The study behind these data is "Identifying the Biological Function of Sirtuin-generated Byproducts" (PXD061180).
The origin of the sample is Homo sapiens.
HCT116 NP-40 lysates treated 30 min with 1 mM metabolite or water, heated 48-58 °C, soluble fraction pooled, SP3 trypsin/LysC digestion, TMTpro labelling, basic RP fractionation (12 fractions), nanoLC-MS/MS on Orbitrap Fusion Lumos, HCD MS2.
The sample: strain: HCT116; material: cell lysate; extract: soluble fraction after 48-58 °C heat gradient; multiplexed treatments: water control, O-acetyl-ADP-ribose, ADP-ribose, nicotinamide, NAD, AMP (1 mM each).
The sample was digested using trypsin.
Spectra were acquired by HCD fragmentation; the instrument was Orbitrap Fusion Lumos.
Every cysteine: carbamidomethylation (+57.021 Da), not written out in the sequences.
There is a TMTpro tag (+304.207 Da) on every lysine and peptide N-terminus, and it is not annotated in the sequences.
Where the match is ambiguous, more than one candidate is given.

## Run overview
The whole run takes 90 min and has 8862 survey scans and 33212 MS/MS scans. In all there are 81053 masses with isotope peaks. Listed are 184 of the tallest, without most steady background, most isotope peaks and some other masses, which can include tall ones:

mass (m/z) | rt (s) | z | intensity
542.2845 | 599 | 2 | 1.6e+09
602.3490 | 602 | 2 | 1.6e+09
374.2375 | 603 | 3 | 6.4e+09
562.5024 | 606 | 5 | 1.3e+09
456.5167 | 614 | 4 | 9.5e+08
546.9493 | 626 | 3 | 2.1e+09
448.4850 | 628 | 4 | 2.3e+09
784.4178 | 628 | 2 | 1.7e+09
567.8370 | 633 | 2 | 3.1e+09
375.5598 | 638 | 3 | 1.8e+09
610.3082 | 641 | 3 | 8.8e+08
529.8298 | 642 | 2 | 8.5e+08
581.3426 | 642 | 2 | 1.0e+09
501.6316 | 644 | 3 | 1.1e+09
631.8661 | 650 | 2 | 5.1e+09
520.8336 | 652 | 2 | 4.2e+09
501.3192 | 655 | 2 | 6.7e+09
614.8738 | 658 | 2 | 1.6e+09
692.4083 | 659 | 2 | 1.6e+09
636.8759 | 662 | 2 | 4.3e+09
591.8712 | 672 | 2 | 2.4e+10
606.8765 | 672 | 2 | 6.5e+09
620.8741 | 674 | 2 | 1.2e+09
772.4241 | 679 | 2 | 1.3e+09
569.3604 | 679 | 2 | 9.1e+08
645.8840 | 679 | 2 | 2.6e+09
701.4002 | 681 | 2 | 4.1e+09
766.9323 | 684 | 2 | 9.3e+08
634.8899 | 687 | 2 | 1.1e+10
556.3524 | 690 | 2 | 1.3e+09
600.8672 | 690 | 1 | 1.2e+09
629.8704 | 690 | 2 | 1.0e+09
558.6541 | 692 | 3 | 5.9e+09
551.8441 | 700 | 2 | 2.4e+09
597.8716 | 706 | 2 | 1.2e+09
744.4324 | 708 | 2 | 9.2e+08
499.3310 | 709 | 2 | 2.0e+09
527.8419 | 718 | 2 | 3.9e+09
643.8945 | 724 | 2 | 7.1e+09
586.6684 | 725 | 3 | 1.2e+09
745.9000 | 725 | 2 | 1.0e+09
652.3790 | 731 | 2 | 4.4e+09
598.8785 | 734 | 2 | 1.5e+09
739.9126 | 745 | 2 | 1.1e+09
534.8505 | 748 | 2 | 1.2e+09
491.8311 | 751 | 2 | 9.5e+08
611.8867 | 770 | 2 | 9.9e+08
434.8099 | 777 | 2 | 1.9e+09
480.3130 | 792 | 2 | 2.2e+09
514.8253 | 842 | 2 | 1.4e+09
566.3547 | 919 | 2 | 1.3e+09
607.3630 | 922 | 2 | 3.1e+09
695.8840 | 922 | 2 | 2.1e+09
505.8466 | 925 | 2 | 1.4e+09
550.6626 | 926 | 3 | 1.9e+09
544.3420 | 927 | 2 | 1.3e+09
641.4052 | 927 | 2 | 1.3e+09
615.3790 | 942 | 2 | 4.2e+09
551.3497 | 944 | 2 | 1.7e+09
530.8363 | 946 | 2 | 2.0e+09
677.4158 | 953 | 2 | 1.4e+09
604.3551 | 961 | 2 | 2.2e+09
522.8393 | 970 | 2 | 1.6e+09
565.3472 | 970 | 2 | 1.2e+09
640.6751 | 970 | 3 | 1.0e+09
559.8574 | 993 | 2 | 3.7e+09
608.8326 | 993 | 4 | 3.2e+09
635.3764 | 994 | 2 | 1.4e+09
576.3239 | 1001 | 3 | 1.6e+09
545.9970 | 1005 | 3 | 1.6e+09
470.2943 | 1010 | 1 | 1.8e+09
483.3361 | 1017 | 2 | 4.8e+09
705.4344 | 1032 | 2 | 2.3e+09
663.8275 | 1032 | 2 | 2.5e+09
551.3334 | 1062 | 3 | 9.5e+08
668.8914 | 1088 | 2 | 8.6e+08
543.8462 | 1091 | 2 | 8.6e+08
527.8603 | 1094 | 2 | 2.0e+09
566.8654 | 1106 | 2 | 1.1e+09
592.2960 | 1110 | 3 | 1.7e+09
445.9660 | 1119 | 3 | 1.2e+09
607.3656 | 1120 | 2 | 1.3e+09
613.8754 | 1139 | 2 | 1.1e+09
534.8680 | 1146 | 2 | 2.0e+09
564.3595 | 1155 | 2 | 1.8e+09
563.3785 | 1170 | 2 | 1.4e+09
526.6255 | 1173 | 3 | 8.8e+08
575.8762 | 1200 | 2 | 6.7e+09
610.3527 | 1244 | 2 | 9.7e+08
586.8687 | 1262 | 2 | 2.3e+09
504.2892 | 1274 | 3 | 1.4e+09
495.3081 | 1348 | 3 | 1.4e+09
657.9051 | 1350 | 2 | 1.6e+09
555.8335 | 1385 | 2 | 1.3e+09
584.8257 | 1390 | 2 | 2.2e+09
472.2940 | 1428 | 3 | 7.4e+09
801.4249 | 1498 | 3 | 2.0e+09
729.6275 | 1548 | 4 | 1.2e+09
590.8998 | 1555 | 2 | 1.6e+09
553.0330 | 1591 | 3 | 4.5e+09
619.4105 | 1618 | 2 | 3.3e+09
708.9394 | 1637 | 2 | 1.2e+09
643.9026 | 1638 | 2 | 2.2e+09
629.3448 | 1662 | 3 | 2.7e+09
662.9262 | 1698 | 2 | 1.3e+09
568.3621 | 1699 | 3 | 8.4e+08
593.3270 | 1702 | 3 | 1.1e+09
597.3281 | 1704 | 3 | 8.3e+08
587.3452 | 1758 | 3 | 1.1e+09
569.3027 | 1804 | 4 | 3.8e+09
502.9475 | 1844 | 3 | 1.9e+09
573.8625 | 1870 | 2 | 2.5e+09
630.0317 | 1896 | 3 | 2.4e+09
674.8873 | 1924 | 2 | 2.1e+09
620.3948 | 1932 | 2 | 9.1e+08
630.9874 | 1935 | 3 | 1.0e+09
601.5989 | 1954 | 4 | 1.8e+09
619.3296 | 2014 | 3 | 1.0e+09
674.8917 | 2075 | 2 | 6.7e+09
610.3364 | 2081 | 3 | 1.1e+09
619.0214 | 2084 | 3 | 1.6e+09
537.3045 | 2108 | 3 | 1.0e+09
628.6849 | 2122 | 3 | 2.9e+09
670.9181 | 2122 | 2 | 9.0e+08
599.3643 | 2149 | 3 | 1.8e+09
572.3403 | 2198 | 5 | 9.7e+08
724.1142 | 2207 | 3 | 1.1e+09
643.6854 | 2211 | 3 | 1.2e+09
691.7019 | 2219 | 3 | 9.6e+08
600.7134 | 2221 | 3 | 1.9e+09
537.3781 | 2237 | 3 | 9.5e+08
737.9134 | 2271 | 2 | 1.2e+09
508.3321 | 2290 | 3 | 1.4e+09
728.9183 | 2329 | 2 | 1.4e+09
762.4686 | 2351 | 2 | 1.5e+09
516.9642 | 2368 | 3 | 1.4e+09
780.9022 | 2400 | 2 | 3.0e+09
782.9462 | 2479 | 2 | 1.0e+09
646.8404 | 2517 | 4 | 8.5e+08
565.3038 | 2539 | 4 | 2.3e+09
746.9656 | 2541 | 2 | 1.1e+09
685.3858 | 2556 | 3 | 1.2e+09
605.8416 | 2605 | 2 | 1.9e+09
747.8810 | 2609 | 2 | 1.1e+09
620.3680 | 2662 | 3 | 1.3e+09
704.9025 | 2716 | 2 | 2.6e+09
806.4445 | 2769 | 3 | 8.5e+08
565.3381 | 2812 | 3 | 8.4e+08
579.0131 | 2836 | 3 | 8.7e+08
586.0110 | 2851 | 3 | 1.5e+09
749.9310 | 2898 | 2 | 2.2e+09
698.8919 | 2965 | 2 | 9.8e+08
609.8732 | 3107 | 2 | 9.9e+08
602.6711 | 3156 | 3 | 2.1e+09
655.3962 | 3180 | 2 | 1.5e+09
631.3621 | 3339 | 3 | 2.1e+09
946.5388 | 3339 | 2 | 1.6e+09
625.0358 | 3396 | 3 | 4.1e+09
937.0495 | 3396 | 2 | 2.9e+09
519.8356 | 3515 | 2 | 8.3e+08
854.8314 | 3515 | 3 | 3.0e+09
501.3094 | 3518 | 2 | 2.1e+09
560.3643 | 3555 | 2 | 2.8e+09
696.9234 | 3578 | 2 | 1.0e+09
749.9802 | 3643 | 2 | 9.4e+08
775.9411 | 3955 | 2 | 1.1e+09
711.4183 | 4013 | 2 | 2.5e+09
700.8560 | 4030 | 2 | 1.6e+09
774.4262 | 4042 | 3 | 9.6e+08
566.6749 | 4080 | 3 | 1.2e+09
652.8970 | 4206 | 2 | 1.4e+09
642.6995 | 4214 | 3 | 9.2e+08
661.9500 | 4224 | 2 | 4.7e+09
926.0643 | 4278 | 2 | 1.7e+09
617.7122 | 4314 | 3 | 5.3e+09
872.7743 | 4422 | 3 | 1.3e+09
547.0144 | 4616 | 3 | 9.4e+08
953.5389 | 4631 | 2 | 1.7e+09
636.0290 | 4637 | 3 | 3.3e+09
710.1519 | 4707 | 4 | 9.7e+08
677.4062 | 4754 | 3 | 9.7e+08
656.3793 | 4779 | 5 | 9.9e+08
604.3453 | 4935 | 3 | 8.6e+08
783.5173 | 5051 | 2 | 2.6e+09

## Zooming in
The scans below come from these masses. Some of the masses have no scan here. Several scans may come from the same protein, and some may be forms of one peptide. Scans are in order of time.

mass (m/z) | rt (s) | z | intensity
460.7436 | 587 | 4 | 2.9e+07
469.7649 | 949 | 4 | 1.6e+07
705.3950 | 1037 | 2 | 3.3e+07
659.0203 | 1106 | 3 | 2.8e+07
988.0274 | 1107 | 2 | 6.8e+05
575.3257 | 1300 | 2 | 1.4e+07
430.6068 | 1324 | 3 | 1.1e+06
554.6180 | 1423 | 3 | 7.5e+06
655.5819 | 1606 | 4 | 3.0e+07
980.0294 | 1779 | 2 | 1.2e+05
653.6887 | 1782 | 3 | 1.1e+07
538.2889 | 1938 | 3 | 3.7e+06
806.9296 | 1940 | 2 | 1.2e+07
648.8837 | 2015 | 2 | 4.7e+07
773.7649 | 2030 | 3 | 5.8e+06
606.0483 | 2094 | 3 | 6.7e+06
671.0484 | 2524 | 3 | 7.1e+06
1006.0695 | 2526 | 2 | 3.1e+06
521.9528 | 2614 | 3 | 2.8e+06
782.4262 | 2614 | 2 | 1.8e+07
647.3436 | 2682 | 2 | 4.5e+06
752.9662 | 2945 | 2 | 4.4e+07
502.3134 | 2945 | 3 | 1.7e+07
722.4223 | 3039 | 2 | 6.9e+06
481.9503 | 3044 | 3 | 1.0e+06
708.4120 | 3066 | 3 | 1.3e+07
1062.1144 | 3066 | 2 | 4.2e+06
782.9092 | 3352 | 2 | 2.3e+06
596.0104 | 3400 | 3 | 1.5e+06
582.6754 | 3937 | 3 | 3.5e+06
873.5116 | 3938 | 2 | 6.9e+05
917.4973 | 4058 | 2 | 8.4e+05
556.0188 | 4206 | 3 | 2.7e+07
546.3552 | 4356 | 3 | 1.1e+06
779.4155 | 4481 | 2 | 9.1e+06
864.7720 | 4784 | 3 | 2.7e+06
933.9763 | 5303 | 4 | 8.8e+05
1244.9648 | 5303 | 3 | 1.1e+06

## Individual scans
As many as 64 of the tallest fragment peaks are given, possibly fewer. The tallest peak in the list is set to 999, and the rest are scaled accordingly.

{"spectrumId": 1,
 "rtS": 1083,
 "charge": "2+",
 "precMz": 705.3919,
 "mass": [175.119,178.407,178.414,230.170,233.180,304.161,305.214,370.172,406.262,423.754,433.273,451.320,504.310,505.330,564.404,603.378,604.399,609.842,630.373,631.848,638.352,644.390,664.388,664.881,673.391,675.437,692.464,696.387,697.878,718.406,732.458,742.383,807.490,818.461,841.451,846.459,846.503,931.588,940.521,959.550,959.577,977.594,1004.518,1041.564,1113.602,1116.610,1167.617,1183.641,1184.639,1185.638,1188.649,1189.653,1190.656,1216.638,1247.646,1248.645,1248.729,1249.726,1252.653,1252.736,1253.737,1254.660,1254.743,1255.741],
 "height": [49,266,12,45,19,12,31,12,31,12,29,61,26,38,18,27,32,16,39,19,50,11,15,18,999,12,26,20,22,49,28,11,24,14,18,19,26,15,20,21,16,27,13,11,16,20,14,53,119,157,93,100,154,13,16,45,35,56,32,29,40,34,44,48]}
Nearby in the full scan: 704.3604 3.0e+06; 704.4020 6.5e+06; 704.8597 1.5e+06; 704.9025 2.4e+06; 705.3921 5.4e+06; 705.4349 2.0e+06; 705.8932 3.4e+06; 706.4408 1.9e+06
Peak identities: 175.119: y(1), 304.161: y(2), 1004.518: y(8), 406.262: b(1), 505.330: b(2), 604.399: b(3), 732.458: b(4), 846.503: b(5), 959.577: b(6), 742.383: y(6)-64, 841.451: y(7)-64, 940.521: y(8)-64, 931.588: a(6), 673.391: p-64^2, 696.387: p-18^2, 305.214: intact tag
Peptide call: TVVQNLM[+15.9949]ER [fairly high]
Protein: Hydroxymethylglutaryl-CoA synthase, cytoplasmic (HMGCS1, Q01581)

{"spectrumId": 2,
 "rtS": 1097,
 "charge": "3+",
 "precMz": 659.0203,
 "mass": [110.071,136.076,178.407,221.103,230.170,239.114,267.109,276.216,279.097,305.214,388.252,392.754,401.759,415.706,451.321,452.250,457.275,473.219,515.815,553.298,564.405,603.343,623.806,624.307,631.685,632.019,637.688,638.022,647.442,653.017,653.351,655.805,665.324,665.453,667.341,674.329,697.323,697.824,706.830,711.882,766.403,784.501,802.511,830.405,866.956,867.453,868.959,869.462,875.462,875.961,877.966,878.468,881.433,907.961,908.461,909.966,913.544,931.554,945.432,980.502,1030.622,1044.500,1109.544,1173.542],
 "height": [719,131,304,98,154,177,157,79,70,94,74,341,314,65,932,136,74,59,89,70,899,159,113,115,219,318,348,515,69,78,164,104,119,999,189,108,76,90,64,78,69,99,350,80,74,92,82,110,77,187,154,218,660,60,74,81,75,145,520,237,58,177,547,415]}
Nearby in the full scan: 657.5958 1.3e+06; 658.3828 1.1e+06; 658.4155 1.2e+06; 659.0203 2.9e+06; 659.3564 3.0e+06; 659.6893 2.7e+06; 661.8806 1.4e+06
Peak identities: 451.321: y(1), 564.405: y(2), 665.453: y(3), 802.511: y(4), 401.759: y(4)^2, 931.554: y(5), 1030.622: y(6), 515.815: y(6)^2, 711.882: y(9)^2, 452.250: b(1), 553.298: b(2), 667.341: b(3), 830.405: b(4), 945.432: b(5), 1044.500: b(6), 1173.542: b(7), 655.805: b(8)^2, 647.442: y(3)-18, 784.501: y(4)-18, 392.754: y(4)-18^2, 913.544: y(5)-18, 457.275: y(5)-18^2, 603.343: b(3)-64, 766.403: b(4)-64, 881.433: b(5)-64, 980.502: b(6)-64, 1109.544: b(7)-64, 697.323: b(9)-18^2, 637.688: p-64^3, 653.017: p-18^3, 653.351: p-17^3, 221.103: internal HT-18, 239.114: internal HT, 267.109: internal EH, 279.097: internal YD, 110.071: Imm-H, 136.076: Imm-Y, 305.214: intact tag, 638.022: p-64^3 13C, 697.824: b(9)-18^2 13C
Peptide call: M[+15.9949]TNYDVEHTIK [high]
Protein: Annexin A6 (ANXA6, P08133)

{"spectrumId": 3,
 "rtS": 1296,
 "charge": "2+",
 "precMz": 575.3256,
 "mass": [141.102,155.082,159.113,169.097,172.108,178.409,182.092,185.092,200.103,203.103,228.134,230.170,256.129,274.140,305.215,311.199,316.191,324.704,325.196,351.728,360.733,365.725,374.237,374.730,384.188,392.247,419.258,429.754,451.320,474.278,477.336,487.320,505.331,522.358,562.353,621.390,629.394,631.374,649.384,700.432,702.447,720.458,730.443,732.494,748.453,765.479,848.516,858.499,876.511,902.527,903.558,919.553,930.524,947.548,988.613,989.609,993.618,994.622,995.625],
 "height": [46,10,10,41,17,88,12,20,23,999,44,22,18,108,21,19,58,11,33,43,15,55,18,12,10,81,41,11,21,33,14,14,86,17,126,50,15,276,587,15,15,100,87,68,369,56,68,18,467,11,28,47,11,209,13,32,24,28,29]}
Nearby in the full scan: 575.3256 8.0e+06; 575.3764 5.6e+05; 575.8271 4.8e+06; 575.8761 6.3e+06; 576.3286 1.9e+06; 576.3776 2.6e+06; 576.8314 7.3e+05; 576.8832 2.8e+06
Peak identities: 203.103: y(2), 274.140: y(3), 392.247: b(1), 505.331: b(2), 562.353: b(3), 649.384: b(4), 748.453: b(5), 876.511: b(6), 947.548: b(7), 185.092: y(2)-18, 256.129: y(3)-18, 384.188: y(4)-18, 487.320: b(2)-18, 631.374: b(4)-18, 730.443: b(5)-18, 858.499: b(6)-18, 930.524: b(7)-17, 477.336: a(2), 621.390: a(4), 720.458: a(5), 848.516: a(6), 919.553: a(7), 141.102: internal AP-28, 169.097: internal AP, 172.108: internal QA-28, 200.103: internal QA, 228.134: internal VQ, 305.215: intact tag
Peptide call: SLGSVQAPS [high]
Protein: Keratin, type I cytoskeletal 18 (KRT18, P05783) (or a close relative)

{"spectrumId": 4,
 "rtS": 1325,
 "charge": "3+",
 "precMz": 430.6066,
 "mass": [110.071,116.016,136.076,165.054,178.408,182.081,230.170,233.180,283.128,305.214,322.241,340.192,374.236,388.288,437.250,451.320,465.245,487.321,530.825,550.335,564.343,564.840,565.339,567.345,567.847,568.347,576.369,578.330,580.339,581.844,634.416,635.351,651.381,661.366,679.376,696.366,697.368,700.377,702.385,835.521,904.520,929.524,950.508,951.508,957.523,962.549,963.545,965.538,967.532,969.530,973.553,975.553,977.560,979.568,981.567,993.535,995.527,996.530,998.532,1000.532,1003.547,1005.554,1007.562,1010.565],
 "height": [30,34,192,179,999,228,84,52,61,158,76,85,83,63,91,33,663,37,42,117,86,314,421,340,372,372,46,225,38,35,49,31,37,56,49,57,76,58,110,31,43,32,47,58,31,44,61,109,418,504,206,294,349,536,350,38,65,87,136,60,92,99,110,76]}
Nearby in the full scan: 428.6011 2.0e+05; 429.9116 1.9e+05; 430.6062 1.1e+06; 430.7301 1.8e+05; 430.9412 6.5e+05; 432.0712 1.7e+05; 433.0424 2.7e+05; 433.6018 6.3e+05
Peak identities: none
Peptide call: unassigned

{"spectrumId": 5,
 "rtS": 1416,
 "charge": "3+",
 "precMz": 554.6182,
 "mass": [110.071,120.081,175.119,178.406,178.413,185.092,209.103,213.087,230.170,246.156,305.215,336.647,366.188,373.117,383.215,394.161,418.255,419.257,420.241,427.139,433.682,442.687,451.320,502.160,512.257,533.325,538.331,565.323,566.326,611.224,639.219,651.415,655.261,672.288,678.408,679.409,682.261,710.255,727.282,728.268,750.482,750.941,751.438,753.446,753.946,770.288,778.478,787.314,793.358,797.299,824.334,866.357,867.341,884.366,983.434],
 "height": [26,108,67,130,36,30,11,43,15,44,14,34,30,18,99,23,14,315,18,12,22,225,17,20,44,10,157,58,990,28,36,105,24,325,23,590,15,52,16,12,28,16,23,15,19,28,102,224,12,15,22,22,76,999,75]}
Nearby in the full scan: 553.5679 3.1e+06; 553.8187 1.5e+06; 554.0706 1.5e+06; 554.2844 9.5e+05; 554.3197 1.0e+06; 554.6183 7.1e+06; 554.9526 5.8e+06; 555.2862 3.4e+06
Peak identities: 175.119: y(1), 246.156: y(2), 383.215: y(3), 512.257: y(4), 672.288: y(5), 336.647: y(5)^2, 787.314: y(6), 394.161: y(6)^2, 884.366: y(7), 442.687: y(7)^2, 983.434: y(8), 419.257: b(1), 566.326: b(2), 679.409: b(3), 778.478: b(4), 366.188: y(3)-17, 655.261: y(5)-17, 770.288: y(6)-17, 866.357: y(7)-18, 867.341: y(7)-17, 433.682: y(7)-18^2, 538.331: a(2), 651.415: a(3), 750.482: a(4), 185.092: internal PD-28, 209.103: internal HA, 213.087: internal PD, 373.117: internal PDC, 427.139: internal CEH, 502.160: internal PDCE, 639.219: internal PDCEH, 710.255: internal PDCEHA, 110.071: Imm-H, 120.081: Imm-F, 305.215: intact tag
Peptide call: NFLVPDCEHAR [high]
Protein: Interleukin-17 receptor A (IL17RA, Q96F46)

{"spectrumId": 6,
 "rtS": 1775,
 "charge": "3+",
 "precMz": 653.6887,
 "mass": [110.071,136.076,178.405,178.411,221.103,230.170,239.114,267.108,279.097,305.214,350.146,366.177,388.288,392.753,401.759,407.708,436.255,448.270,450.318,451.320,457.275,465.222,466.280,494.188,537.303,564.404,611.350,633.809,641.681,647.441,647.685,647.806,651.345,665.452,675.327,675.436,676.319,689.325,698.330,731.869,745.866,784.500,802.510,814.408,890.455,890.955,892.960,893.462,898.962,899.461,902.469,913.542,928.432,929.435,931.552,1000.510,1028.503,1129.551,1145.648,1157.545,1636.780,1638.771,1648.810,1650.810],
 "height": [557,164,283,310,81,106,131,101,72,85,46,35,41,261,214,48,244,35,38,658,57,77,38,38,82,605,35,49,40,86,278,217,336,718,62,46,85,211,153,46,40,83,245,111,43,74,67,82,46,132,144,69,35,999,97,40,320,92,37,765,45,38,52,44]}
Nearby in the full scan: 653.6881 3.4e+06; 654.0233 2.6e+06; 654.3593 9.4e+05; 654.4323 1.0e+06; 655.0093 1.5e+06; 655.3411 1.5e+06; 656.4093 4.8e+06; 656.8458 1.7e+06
Relative to scan 2, the neutral mass is about 15.99 Da lighter. Recurring here: that scan's y(1), y(2), y(3), y(4), y(4)^2 and y(5). Shifted by that mass: that scan's b(1) to 436.255, b(2) to 537.303, b(3) to 651.345, b(4) to 814.408, b(5) to 929.435.
Peak identities: 451.320: y(1), 564.404: y(2), 665.452: y(3), 802.510: y(4), 401.759: y(4)^2, 931.552: y(5), 466.280: y(5)^2, 1145.648: y(7), 436.255: b(1), 537.303: b(2), 651.345: b(3), 814.408: b(4), 929.435: b(5), 1028.503: b(6), 1157.545: b(7), 647.806: b(8)^2, 698.330: b(9)^2, 647.441: y(3)-18, 784.500: y(4)-18, 392.753: y(4)-18^2, 913.542: y(5)-18, 457.275: y(5)-18^2, 689.325: b(9)-18^2, 745.866: b(10)-18^2, 1000.510: a(6), 1129.551: a(7), 647.685: p-18^3, 221.103: internal HT-18, 239.114: internal HT, 267.108: internal EH, 279.097: internal YD, 366.177: internal VEH, 494.188: internal TNYD, 110.071: Imm-H, 136.076: Imm-Y, 305.214: intact tag
Peptide call: MTNYDVEHTIK [high]
Protein: Annexin A6 (ANXA6, P08133)

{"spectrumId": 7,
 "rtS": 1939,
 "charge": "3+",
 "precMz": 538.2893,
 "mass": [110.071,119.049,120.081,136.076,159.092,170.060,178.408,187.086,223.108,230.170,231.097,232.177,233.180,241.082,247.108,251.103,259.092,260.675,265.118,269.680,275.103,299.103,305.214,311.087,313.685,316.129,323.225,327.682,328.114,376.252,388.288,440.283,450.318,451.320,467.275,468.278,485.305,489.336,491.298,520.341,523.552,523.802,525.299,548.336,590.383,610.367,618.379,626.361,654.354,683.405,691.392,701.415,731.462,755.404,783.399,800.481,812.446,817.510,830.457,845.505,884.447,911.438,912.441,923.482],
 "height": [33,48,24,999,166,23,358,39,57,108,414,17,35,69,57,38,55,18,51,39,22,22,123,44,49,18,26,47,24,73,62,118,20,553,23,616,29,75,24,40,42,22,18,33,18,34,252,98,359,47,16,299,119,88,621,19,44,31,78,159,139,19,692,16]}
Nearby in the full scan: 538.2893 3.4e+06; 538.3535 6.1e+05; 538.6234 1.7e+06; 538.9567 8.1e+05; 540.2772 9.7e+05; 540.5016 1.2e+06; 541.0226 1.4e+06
Peak identities: 451.320: y(1), 269.680: y(2)^2, 701.415: y(3), 830.457: y(4), 468.278: b(1), 654.354: b(2), 783.399: b(3), 912.441: b(4), 520.341: y(2)-18, 260.675: y(2)-18^2, 683.405: y(3)-18, 812.446: y(4)-18, 440.283: a(1), 626.361: a(2), 755.404: a(3), 884.447: a(4), 223.108: internal YS-28, 231.097: internal EE-28, 241.082: internal EE-18, 251.103: internal YS, 259.092: internal EE, 316.129: internal WE, 136.076: Imm-Y, 159.092: Imm-W, 305.214: intact tag
Peptide call: YWEEYSK [high]
Protein: Cullin-2 (CUL2, Q13617)

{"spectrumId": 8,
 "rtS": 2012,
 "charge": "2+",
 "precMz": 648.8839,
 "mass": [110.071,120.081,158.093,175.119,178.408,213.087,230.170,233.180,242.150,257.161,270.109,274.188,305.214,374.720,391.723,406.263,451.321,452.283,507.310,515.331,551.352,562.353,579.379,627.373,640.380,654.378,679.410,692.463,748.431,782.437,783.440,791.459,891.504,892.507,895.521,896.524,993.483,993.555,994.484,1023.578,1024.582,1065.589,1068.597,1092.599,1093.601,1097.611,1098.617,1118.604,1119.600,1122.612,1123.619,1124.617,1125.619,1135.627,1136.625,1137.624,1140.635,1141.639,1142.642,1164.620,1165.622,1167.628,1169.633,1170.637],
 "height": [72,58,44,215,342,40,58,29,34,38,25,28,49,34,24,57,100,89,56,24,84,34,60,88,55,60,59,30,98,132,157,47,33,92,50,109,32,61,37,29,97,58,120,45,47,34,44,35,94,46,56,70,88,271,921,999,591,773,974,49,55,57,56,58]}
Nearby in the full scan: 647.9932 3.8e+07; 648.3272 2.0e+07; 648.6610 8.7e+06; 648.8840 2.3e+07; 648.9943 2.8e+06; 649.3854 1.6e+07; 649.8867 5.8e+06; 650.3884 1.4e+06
Peak identities: 175.119: y(1), 274.188: y(2), 515.331: y(4), 891.504: y(7), 406.263: b(1), 507.310: b(2), 654.378: b(3), 782.437: b(4), 895.521: b(5), 1023.578: b(6), 158.093: y(1)-17, 257.161: y(2)-17, 120.081: Imm-F, 305.214: intact tag
Peptide call: TTFQLQVR [fairly high]
Protein: Integrin beta-5 (ITGB5, P18084)

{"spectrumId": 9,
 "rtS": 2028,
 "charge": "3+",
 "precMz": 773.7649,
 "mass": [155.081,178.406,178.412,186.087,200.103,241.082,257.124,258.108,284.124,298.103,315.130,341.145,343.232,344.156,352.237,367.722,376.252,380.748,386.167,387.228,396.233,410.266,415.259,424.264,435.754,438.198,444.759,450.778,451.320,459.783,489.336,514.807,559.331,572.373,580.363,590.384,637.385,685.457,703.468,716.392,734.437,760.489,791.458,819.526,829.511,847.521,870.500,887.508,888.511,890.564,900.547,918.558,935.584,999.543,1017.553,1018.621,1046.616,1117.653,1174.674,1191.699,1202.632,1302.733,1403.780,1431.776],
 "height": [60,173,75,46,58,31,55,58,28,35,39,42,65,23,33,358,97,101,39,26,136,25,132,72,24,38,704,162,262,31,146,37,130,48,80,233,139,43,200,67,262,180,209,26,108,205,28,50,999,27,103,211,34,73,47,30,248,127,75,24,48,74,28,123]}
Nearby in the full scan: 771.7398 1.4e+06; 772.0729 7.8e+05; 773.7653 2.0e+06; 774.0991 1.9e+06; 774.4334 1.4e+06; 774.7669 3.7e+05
Peak identities: 451.320: y(1), 580.363: y(2), 637.385: y(3), 734.437: y(4), 367.722: y(4)^2, 791.458: y(5), 396.233: y(5)^2, 888.511: y(6), 444.759: y(6)^2, 1017.553: y(7), 1202.632: y(9), 376.252: b(1), 489.336: b(2), 590.384: b(3), 703.468: b(4), 760.489: b(5), 847.521: b(6), 918.558: b(7), 1046.616: b(8), 1117.653: b(9), 1174.674: b(10), 1302.733: b(11), 1431.776: b(12), 387.228: y(5)-18^2, 870.500: y(6)-18, 435.754: y(6)-18^2, 999.543: y(7)-18, 572.373: b(3)-18, 685.457: b(4)-18, 829.511: b(6)-18, 900.547: b(7)-18, 819.526: a(6), 890.564: a(7), 1018.621: a(8), 1403.780: a(12), 155.081: internal PG, 186.087: internal GQ, 200.103: internal AQ, 257.124: internal QAG, 258.108: internal QE, 284.124: internal EPG, 315.130: internal GQE, 341.145: internal GPGE, 344.156: internal GSAQ, 386.167: internal AGQE, 438.198: internal PGPGE
Peptide call: AITLGSAQAGQEPGPGEK [high]
Protein: Ras-related protein Rab-25 (RAB25, P57735)

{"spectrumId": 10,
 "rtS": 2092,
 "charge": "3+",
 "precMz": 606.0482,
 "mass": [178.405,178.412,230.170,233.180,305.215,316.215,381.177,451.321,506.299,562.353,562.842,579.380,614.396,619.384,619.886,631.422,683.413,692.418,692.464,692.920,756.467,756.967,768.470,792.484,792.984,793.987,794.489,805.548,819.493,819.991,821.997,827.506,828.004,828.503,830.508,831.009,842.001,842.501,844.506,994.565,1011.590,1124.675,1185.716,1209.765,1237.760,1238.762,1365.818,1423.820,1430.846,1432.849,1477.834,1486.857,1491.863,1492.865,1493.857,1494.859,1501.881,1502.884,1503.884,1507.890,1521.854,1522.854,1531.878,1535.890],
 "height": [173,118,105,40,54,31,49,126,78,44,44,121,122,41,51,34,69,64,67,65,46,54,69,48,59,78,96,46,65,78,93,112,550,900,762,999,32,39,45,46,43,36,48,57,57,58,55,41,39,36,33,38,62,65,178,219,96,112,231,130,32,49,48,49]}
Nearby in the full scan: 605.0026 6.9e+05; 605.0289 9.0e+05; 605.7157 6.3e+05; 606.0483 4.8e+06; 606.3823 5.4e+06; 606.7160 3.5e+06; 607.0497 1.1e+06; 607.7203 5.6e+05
Peak identities: 451.321: y(1), 579.380: y(2), 692.464: y(3), 805.548: y(4), 1011.590: b(3), 506.299: b(3)^2, 1124.675: b(4), 562.842: b(4)^2, 1237.760: b(5), 619.384: b(5)^2, 1365.818: b(6), 683.413: b(6)^2, 562.353: y(2)-17, 994.565: b(3)-17, 1209.765: a(5), 305.215: intact tag, 619.886: b(5)^2 13C, 1238.762: b(5) 13C
Peptide call: CNKLLQK [medium]; alternatively CNKIIQK [very low]
Protein: Nesprin-2 (SYNE2, Q8WXH0) (or a close relative)

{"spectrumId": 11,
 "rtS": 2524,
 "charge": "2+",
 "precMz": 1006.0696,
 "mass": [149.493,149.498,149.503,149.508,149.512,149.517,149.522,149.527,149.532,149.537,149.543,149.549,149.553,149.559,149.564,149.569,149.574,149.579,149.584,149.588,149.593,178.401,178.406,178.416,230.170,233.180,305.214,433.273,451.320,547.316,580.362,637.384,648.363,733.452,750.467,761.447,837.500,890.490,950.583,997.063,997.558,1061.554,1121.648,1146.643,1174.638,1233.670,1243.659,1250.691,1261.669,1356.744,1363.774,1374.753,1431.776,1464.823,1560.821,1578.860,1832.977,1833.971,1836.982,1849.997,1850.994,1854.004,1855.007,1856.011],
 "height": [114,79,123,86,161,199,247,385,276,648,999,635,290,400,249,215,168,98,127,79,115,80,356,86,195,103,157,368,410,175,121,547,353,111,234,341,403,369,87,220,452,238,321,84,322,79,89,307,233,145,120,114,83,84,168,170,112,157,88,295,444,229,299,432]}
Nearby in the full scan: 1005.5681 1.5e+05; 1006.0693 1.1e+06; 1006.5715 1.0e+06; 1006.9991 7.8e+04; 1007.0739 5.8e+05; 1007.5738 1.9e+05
Peak identities: 451.320: y(1), 580.362: y(2), 637.384: y(3), 750.467: y(4), 837.500: y(5), 950.583: y(6), 1121.648: y(8), 1250.691: y(9), 1363.774: y(10), 1464.823: y(11), 1578.860: y(12), 433.273: b(1), 547.316: b(2), 648.363: b(3), 761.447: b(4), 890.490: b(5), 1061.554: b(7), 1174.638: b(8), 1261.669: b(9), 1374.753: b(10), 1431.776: b(11), 1560.821: b(12), 1233.670: y(9)-17, 1243.659: b(9)-18, 1356.744: b(10)-18, 733.452: a(4), 1146.643: a(8), 997.063: p-18^2, 997.558: p-17^2, 305.214: intact tag
Peptide call: QNTIENGLSLGEK [high]
Protein: Zinc finger FYVE domain-containing protein 16 (ZFYVE16, Q7Z3T8)

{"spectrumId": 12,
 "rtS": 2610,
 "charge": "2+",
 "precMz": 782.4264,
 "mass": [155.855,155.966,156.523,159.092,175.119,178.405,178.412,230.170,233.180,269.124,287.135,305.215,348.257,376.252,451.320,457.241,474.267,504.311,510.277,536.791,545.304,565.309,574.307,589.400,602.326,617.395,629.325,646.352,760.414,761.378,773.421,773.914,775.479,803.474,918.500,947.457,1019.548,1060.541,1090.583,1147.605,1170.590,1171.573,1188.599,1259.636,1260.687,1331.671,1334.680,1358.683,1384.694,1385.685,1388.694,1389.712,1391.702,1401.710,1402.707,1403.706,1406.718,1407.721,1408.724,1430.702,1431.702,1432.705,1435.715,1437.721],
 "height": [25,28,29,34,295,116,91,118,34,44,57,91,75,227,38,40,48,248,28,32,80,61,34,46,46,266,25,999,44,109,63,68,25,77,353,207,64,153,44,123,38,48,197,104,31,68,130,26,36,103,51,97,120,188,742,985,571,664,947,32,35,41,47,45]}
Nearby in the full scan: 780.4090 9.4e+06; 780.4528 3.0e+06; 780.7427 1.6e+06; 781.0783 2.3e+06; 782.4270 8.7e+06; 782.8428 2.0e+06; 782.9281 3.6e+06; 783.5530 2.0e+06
Peak identities: 175.119: y(1), 474.267: y(4), 545.304: y(5), 646.352: y(6), 761.378: y(7), 947.457: y(8), 1060.541: y(9), 1188.599: y(10), 376.252: b(1), 504.311: b(2), 617.395: b(3), 803.474: b(4), 918.500: b(5), 1019.548: b(6), 1090.583: b(7), 1147.605: b(8), 1260.687: b(9), 287.135: y(2)-17, 457.241: y(4)-17, 629.325: y(6)-17, 1170.590: y(10)-18, 1171.573: y(10)-17, 348.257: a(1), 589.400: a(3), 775.479: a(4), 773.421: p-18^2, 773.914: p-17^2, 159.092: Imm-W, 305.215: intact tag
Peptide call: AQIWDTAGLER [high]
Protein: Ras-related protein Rab-25 (RAB25, P57735)

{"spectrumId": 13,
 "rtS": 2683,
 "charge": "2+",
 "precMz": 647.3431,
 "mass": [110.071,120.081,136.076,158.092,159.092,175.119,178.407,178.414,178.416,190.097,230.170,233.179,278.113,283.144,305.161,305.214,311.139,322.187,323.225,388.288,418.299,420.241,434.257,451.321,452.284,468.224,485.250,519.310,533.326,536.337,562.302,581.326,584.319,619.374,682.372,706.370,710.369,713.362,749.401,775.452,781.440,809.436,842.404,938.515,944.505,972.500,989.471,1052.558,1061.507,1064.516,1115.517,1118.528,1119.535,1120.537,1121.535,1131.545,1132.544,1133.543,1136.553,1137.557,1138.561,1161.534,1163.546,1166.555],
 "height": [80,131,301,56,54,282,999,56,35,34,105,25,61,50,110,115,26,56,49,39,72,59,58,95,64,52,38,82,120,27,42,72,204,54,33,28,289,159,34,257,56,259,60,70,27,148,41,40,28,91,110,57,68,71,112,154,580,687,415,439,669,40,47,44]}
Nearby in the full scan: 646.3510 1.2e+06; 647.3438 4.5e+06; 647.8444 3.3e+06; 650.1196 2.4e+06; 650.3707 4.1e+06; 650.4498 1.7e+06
Peak identities: 175.119: y(1), 322.187: y(2), 485.250: y(3), 584.319: y(4), 713.362: y(5), 842.404: y(6), 452.284: b(1), 581.326: b(2), 710.369: b(3), 809.436: b(4), 972.500: b(5), 158.092: y(1)-17, 305.161: y(2)-17, 468.224: y(3)-17, 682.372: a(3), 781.440: a(4), 944.505: a(5), 120.081: Imm-F, 136.076: Imm-Y, 305.214: intact tag
Peptide call: FEEVYFR [high]
Protein: Interleukin-17 receptor A (IL17RA, Q96F46)

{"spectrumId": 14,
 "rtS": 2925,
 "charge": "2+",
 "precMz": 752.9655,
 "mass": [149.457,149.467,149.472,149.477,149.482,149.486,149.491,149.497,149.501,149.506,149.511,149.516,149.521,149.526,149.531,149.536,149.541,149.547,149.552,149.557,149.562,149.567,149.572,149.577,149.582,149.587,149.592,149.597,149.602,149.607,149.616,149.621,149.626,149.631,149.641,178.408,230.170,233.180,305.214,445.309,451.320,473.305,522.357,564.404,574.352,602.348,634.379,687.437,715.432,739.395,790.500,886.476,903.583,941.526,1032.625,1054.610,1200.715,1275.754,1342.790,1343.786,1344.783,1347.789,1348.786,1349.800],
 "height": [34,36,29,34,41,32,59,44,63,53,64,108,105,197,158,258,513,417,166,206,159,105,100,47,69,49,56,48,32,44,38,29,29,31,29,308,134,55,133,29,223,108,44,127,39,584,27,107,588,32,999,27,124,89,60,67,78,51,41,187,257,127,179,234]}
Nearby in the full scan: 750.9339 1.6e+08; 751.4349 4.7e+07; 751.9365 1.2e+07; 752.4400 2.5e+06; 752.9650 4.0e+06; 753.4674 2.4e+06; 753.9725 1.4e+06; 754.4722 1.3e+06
Peak identities: 451.320: y(1), 564.404: y(2), 790.500: y(4), 903.583: y(5), 1032.625: y(6), 473.305: b(2), 602.348: b(3), 715.432: b(4), 941.526: b(6), 1054.610: b(7), 445.309: a(2), 574.352: a(3), 687.437: a(4), 305.214: intact tag
Peptide call: PAEIPELK [fairly high]
Protein: Kanadaptin (SLC4A1AP, Q9BWU0)

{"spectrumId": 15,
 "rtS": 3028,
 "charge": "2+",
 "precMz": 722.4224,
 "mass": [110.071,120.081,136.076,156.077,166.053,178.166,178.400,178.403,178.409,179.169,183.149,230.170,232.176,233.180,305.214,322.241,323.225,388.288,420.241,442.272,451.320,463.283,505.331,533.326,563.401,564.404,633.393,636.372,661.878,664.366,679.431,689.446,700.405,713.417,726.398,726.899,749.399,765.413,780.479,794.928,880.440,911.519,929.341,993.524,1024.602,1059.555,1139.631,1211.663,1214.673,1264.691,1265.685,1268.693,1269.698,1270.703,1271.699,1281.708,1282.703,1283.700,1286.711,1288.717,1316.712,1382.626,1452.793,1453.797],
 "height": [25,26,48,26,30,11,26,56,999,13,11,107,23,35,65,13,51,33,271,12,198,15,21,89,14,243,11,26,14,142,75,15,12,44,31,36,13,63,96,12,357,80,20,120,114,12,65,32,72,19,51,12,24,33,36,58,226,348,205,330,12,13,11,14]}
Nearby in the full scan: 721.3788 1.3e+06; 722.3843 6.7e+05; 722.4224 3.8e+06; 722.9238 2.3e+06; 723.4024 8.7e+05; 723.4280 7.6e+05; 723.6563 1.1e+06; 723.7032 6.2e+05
Peak identities: 451.320: y(1), 564.404: y(2), 679.431: y(3), 780.479: y(4), 911.519: y(5), 1024.602: y(6), 420.241: b(1), 533.326: b(2), 664.366: b(3), 765.413: b(4), 880.440: b(5), 993.524: b(6), 505.331: a(2), 636.372: a(3), 713.417: p-18^2, 305.214: intact tag
Peptide call: DLMTDLK [high]
Protein: Annexin A6 (ANXA6, P08133)

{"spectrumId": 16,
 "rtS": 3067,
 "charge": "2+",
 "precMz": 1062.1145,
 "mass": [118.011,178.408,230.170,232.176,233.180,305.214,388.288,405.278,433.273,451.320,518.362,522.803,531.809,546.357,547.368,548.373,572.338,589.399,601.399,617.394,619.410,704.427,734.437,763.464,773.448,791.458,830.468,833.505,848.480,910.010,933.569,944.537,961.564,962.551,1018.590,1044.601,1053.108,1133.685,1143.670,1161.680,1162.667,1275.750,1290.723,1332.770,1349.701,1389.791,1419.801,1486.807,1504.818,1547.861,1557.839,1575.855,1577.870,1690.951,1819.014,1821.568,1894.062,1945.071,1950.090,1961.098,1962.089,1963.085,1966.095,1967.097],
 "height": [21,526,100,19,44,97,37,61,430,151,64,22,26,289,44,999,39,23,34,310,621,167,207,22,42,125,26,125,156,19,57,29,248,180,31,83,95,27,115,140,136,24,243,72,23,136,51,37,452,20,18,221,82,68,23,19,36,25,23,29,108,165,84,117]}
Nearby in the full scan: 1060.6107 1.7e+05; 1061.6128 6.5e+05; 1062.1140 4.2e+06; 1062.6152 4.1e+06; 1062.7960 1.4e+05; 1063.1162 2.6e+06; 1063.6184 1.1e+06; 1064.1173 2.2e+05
Peak identities: 451.320: y(1), 548.373: y(2), 619.410: y(3), 734.437: y(4), 833.505: y(5), 962.551: y(6), 1162.667: y(8), 1275.750: y(9), 1332.770: y(10), 1419.801: y(11), 1577.870: y(13), 1690.951: y(14), 433.273: b(1), 546.357: b(2), 617.394: b(3), 704.427: b(4), 791.458: b(5), 848.480: b(6), 961.564: b(7), 1161.680: b(9), 1290.723: b(10), 1389.791: b(11), 1504.818: b(12), 1575.855: b(13), 601.399: y(3)-18, 522.803: y(7)-17^2, 773.448: b(5)-18, 830.468: b(6)-18, 944.537: b(7)-17, 1044.601: b(8)-18, 1143.670: b(9)-18, 1486.807: b(12)-18, 1557.839: b(13)-18, 405.278: a(1), 518.362: a(2), 589.399: a(3), 763.464: a(5), 933.569: a(7), 1133.685: a(9), 1547.861: a(13), 1053.108: p-18^2, 305.214: intact tag
Peptide call: QIASSGLTVEVDAPK [high]
Protein: Keratin, type I cytoskeletal 18 (KRT18, P05783) (or a close relative)

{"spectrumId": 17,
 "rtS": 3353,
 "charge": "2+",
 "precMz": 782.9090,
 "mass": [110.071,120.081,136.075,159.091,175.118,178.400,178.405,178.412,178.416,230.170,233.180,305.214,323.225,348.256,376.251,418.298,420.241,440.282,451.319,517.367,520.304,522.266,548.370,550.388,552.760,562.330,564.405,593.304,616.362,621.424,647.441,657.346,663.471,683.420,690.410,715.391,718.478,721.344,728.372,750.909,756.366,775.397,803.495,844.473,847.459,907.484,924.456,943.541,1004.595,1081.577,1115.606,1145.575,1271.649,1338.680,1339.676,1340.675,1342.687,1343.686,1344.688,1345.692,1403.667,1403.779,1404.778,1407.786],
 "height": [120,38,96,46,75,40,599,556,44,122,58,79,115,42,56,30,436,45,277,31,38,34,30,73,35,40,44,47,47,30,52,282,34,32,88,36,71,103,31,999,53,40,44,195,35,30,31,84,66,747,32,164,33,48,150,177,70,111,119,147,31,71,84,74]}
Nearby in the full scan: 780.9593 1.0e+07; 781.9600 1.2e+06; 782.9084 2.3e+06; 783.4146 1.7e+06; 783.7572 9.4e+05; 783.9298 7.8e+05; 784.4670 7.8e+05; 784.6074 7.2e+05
Peak identities: 175.118: y(1), 721.344: y(5), 1145.575: y(9), 420.241: b(1), 616.362: b(3), 844.473: b(5), 943.541: b(6), 657.346: y(5)-64, 1081.577: y(9)-64, 750.909: p-64^2, 159.091: Imm-W, 305.214: intact tag
Peptide call: DPVLDVWNM[+15.9949]R [fairly high]
Protein: NADH dehydrogenase [ubiquinone] 1 beta subcomplex subunit 11, mitochondrial (NDUFB11, Q9NX14)

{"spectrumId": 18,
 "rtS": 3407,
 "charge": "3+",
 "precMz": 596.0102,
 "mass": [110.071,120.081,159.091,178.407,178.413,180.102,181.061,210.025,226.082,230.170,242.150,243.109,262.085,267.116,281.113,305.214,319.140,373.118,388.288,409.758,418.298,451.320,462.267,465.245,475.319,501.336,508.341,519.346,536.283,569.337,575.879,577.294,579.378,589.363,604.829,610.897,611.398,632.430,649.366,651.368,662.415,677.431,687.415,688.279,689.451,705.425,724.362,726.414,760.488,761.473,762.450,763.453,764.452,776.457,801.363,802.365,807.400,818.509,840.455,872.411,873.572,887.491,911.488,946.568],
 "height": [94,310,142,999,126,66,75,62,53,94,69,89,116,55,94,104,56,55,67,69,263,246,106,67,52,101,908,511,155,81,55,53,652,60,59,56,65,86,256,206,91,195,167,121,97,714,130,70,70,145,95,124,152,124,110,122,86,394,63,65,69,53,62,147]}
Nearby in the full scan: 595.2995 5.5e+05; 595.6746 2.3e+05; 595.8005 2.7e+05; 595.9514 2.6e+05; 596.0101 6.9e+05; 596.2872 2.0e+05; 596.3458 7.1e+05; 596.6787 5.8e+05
Peak identities: 451.320: y(1), 508.341: y(2), 579.378: y(3), 726.414: y(4), 840.455: y(5), 418.298: b(1), 519.346: b(2), 705.425: b(3), 818.509: b(4), 946.568: b(5), 662.415: y(4)-64, 776.457: y(5)-64, 501.336: b(2)-18, 687.415: b(3)-18, 677.431: a(3), 242.150: internal LQ, 243.109: internal QN, 262.085: internal NM[+15.9949], 159.091: Imm-W, 305.214: intact tag
Peptide call: LTWLQNM[+15.9949]AGK [high]
Protein: Dedicator of cytokinesis protein 7 (DOCK7, Q96N67) (or a close relative)

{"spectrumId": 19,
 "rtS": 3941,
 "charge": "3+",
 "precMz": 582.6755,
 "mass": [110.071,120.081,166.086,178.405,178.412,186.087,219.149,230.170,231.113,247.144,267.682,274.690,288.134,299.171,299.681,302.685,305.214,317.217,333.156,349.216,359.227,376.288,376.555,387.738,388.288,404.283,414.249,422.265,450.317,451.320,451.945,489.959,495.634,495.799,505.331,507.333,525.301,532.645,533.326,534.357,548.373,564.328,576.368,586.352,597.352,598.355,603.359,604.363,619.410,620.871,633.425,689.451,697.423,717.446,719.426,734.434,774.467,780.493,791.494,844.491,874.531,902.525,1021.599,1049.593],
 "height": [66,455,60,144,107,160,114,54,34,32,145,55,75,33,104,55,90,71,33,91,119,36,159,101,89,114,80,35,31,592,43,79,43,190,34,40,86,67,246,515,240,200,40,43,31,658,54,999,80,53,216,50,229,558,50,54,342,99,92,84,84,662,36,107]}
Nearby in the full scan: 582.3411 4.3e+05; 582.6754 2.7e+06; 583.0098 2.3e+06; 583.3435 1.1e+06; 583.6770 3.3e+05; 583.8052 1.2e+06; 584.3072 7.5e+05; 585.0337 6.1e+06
Peak identities: 451.320: y(1), 598.355: y(2), 299.681: y(2)^2, 697.423: y(3), 349.216: y(3)^2, 844.491: y(4), 404.283: b(1), 533.326: b(2), 604.363: b(3), 717.446: b(4), 774.467: b(5), 902.525: b(6), 1049.593: b(7), 534.357: y(2)-64, 267.682: y(2)-64^2, 633.425: y(3)-64, 317.217: y(3)-64^2, 780.493: y(4)-64, 586.352: b(3)-18, 376.288: a(1), 505.331: a(2), 576.368: a(3), 689.451: a(4), 874.531: a(6), 1021.599: a(7), 186.087: internal GQ, 219.149: internal FV-28, 247.144: internal FV, 299.171: internal LGQ, 333.156: internal GQF, 120.081: Imm-F, 305.214: intact tag
Peptide call: VEALGQFVM[+15.9949]K [high]
Protein: Guanine nucleotide-binding protein subunit beta-5 (GNB5, O14775)

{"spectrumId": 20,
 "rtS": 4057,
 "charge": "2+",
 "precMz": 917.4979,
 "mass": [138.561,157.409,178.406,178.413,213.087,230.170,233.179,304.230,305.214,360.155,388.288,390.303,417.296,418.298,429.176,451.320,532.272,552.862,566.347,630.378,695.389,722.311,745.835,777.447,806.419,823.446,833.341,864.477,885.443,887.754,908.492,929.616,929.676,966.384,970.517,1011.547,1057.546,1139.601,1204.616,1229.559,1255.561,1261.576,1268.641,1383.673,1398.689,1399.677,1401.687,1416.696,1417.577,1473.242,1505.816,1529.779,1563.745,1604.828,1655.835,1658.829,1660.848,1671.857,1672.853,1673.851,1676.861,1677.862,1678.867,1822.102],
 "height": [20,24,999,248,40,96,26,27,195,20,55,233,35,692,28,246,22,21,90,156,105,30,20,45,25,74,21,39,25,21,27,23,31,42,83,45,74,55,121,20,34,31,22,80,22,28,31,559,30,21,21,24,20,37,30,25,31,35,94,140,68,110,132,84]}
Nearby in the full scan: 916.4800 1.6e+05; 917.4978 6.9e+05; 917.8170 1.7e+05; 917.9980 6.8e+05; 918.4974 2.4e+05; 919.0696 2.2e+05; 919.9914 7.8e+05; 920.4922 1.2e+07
Peak identities: 451.320: y(1), 566.347: y(2), 695.389: y(3), 823.446: y(4), 970.517: y(5), 1057.546: y(6), 1204.616: y(7), 1416.696: y(9), 418.298: b(1), 630.378: b(3), 777.447: b(4), 864.477: b(5), 1011.547: b(6), 1139.601: b(7), 1268.641: b(8), 1383.673: b(9), 806.419: y(4)-17, 1398.689: y(9)-18, 1399.677: y(9)-17, 390.303: a(1), 908.492: p-18^2, 213.087: internal PD, 360.155: internal PDF, 722.311: internal PDFSFQ, 305.214: intact tag
Peptide call: LPDFSFQEDK [high]
Protein: Zinc finger FYVE domain-containing protein 16 (ZFYVE16, Q7Z3T8)

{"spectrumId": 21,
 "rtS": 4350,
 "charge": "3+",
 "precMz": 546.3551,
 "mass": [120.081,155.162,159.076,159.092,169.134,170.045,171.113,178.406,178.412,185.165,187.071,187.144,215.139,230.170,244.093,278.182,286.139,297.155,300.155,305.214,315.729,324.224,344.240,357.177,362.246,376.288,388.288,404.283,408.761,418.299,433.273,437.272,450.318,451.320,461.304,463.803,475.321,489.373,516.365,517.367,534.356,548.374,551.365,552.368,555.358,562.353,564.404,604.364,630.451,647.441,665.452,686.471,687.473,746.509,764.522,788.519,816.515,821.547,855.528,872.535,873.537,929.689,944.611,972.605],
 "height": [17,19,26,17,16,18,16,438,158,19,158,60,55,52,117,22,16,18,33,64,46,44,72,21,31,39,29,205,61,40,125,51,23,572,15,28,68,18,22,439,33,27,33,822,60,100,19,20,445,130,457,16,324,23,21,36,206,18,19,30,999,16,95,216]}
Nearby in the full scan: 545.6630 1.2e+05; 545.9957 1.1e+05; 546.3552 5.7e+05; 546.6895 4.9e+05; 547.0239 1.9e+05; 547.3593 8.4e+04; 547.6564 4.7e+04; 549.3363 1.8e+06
Peak identities: 451.320: y(1), 552.368: y(2), 665.452: y(3), 764.522: y(4), 821.547: y(5), 404.283: b(1), 517.367: b(2), 630.451: b(3), 687.473: b(4), 816.515: b(5), 873.537: b(6), 972.605: b(7), 534.356: y(2)-18, 647.441: y(3)-18, 324.224: y(3)-18^2, 746.509: y(4)-18, 855.528: b(6)-18, 376.288: a(1), 489.373: a(2), 788.519: a(5), 944.611: a(7), 159.076: internal GE-28, 171.113: internal IG, 187.071: internal GE, 187.144: internal LT-28, 215.139: internal LT, 244.093: internal GEG, 286.139: internal EGV, 300.155: internal IGE, 357.177: internal IGEG, 305.214: intact tag
Peptide call: VLIGEGVLTK [medium]; alternatively VLLGEGVLTK [very low]
Protein: Pleckstrin homology domain-containing family F member 2 (PLEKHF2, Q9H8W4) (or a close relative)

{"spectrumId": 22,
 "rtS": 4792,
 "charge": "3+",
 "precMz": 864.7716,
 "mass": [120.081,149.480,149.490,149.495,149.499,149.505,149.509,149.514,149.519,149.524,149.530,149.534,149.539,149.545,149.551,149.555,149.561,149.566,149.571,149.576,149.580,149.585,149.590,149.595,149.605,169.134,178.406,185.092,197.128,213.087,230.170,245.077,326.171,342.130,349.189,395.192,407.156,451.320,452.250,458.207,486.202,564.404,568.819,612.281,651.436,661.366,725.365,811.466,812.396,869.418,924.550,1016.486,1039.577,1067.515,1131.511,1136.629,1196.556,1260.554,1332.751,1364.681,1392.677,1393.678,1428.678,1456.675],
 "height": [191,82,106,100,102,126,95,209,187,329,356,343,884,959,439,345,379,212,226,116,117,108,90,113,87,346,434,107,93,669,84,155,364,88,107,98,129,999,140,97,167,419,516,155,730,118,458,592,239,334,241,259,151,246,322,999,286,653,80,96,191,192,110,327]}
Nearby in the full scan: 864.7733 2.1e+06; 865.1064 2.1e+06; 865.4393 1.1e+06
Peak identities: 451.320: y(1), 564.404: y(2), 651.436: y(3), 811.466: y(4), 924.550: y(5), 1039.577: y(6), 1136.629: y(7), 568.819: y(7)^2, 1332.751: y(9), 452.250: b(1), 612.281: b(2), 725.365: b(3), 812.396: b(4), 869.418: b(5), 1016.486: b(6), 1131.511: b(7), 1260.554: b(8), 1456.675: b(10), 661.366: b(3)-64, 1067.515: b(7)-64, 1196.556: b(8)-64, 1392.677: b(10)-64, 1428.678: a(10), 169.134: internal PV-28, 185.092: internal PD-28, 197.128: internal PV, 213.087: internal PD, 245.077: internal DE, 326.171: internal EPV, 342.130: internal DEP, 407.156: internal SGFD, 486.202: internal PDLC, 120.081: Imm-F, 1393.678: b(10)-64 13C
Peptide call: M[+15.9949]CISGFDEPVPDLCSLK [high]
Protein: tRNA-splicing endonuclease subunit Sen54 (TSEN54, Q7Z6J9)

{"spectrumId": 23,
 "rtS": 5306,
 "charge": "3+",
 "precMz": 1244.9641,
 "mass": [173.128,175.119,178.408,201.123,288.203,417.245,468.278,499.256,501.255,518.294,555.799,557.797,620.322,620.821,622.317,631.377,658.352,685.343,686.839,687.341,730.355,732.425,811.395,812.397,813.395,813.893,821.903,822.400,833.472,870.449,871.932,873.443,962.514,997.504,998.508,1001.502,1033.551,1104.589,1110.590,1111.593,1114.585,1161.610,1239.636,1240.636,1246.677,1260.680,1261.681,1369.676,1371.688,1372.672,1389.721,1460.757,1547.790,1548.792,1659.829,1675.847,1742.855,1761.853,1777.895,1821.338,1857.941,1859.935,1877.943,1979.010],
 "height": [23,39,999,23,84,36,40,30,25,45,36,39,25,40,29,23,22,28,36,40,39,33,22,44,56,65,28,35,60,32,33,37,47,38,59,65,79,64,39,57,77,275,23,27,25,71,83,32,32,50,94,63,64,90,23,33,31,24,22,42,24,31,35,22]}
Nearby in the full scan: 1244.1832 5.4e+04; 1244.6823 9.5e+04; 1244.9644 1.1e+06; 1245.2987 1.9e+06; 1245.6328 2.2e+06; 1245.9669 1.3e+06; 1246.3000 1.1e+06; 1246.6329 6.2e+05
Peak identities: 175.119: y(1), 288.203: y(2), 417.245: y(3), 518.294: y(4), 631.377: y(5), 732.425: y(6), 833.472: y(7), 962.514: y(8), 1033.551: y(9), 1104.589: y(10), 1161.610: y(11), 1260.680: y(12), 1389.721: y(13), 1460.757: y(14), 1547.790: y(15), 1675.847: y(16), 1877.943: y(18), 468.278: b(1), 997.504: b(5), 1110.590: b(6), 1239.636: b(7), 1859.935: y(18)-18, 1240.636: b(7) 13C, 1261.681: y(12) 13C, 1548.792: y(15) 13C
Peptide call: YWSQQIEESTTVVTTQSAEVGAAETTLTELR [high]
Protein: Keratin, type I cytoskeletal 18 (KRT18, P05783) (or a close relative)

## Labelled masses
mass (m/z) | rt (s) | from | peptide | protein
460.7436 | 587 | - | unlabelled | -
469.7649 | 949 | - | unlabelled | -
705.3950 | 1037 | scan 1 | TVVQNLM[+15.9949]ER | HMGCS1
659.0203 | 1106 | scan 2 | M[+15.9949]TNYDVEHTIK | ANXA6
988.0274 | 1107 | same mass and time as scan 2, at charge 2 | M[+15.9949]TNYDVEHTIK | ANXA6
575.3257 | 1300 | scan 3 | SLGSVQAPS | KRT18 (or a close relative)
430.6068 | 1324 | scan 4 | unlabelled | -
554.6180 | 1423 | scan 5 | NFLVPDCEHAR | IL17RA
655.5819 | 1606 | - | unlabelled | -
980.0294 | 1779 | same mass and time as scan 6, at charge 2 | MTNYDVEHTIK | ANXA6
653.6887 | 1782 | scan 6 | MTNYDVEHTIK | ANXA6
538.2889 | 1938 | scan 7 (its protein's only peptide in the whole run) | YWEEYSK | CUL2 (rests on one peptide)
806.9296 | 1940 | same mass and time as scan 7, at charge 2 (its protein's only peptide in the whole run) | YWEEYSK | CUL2 (rests on one peptide)
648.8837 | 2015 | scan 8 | TTFQLQVR | ITGB5
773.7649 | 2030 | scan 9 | AITLGSAQAGQEPGPGEK | RAB25
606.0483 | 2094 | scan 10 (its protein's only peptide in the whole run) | CNKLLQK (I or L uncertain) | SYNE2 (or a close relative) (rests on one peptide)
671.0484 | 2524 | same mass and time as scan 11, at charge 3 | QNTIENGLSLGEK | ZFYVE16
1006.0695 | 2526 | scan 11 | QNTIENGLSLGEK | ZFYVE16
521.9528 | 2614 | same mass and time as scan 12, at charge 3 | AQIWDTAGLER | RAB25
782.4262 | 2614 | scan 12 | AQIWDTAGLER | RAB25
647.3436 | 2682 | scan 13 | FEEVYFR | IL17RA
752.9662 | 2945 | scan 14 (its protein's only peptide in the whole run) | PAEIPELK | SLC4A1AP (rests on one peptide)
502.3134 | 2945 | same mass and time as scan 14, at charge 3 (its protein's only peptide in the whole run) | PAEIPELK | SLC4A1AP (rests on one peptide)
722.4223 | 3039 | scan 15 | DLMTDLK | ANXA6
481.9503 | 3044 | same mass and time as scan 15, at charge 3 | DLMTDLK | ANXA6
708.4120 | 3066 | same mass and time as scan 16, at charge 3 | QIASSGLTVEVDAPK | KRT18 (or a close relative)
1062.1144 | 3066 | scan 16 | QIASSGLTVEVDAPK | KRT18 (or a close relative)
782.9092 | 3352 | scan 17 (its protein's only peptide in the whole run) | DPVLDVWNM[+15.9949]R | NDUFB11 (rests on one peptide)
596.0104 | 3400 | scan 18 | LTWLQNM[+15.9949]AGK | DOCK7 (or a close relative)
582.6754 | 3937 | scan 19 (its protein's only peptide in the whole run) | VEALGQFVM[+15.9949]K | GNB5 (rests on one peptide)
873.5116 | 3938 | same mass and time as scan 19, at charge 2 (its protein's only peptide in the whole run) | VEALGQFVM[+15.9949]K | GNB5 (rests on one peptide)
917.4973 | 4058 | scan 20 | LPDFSFQEDK | ZFYVE16
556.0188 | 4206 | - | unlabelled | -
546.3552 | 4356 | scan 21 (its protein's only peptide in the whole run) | VLIGEGVLTK (I or L uncertain) | PLEKHF2 (or a close relative) (rests on one peptide)
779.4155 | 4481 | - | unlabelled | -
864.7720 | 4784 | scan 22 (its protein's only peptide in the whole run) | M[+15.9949]CISGFDEPVPDLCSLK | TSEN54 (rests on one peptide)
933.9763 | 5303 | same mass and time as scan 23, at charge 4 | YWSQQIEESTTVVTTQSAEVGAAETTLTELR | KRT18 (or a close relative)
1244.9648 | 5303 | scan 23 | YWSQQIEESTTVVTTQSAEVGAAETTLTELR | KRT18 (or a close relative)

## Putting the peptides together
- Scans 2, 6 and 15: 2 peptides of Annexin A6 (ANXA6, P08133). These scans cover residues 412-418 and 569-579 of its 673 residues.
- Scans 3, 16 and 23: 3 peptides of Keratin, type I cytoskeletal 18 (KRT18, P05783). These scans cover residues 15-23, 227-241 and 270-300 of its 430 residues.
- Scans 5 and 13: 2 peptides of Interleukin-17 receptor A (IL17RA, Q96F46). These scans cover residues 179-189 and 529-535 of its 866 residues.
- Scans 9 and 12: 2 peptides of Ras-related protein Rab-25 (RAB25, P57735). These scans cover residues 63-73 and 189-206 of its 213 residues.
- Scans 11 and 20: 2 peptides of Zinc finger FYVE domain-containing protein 16 (ZFYVE16, Q7Z3T8). These scans cover residues 326-335 and 602-614 of its 1539 residues.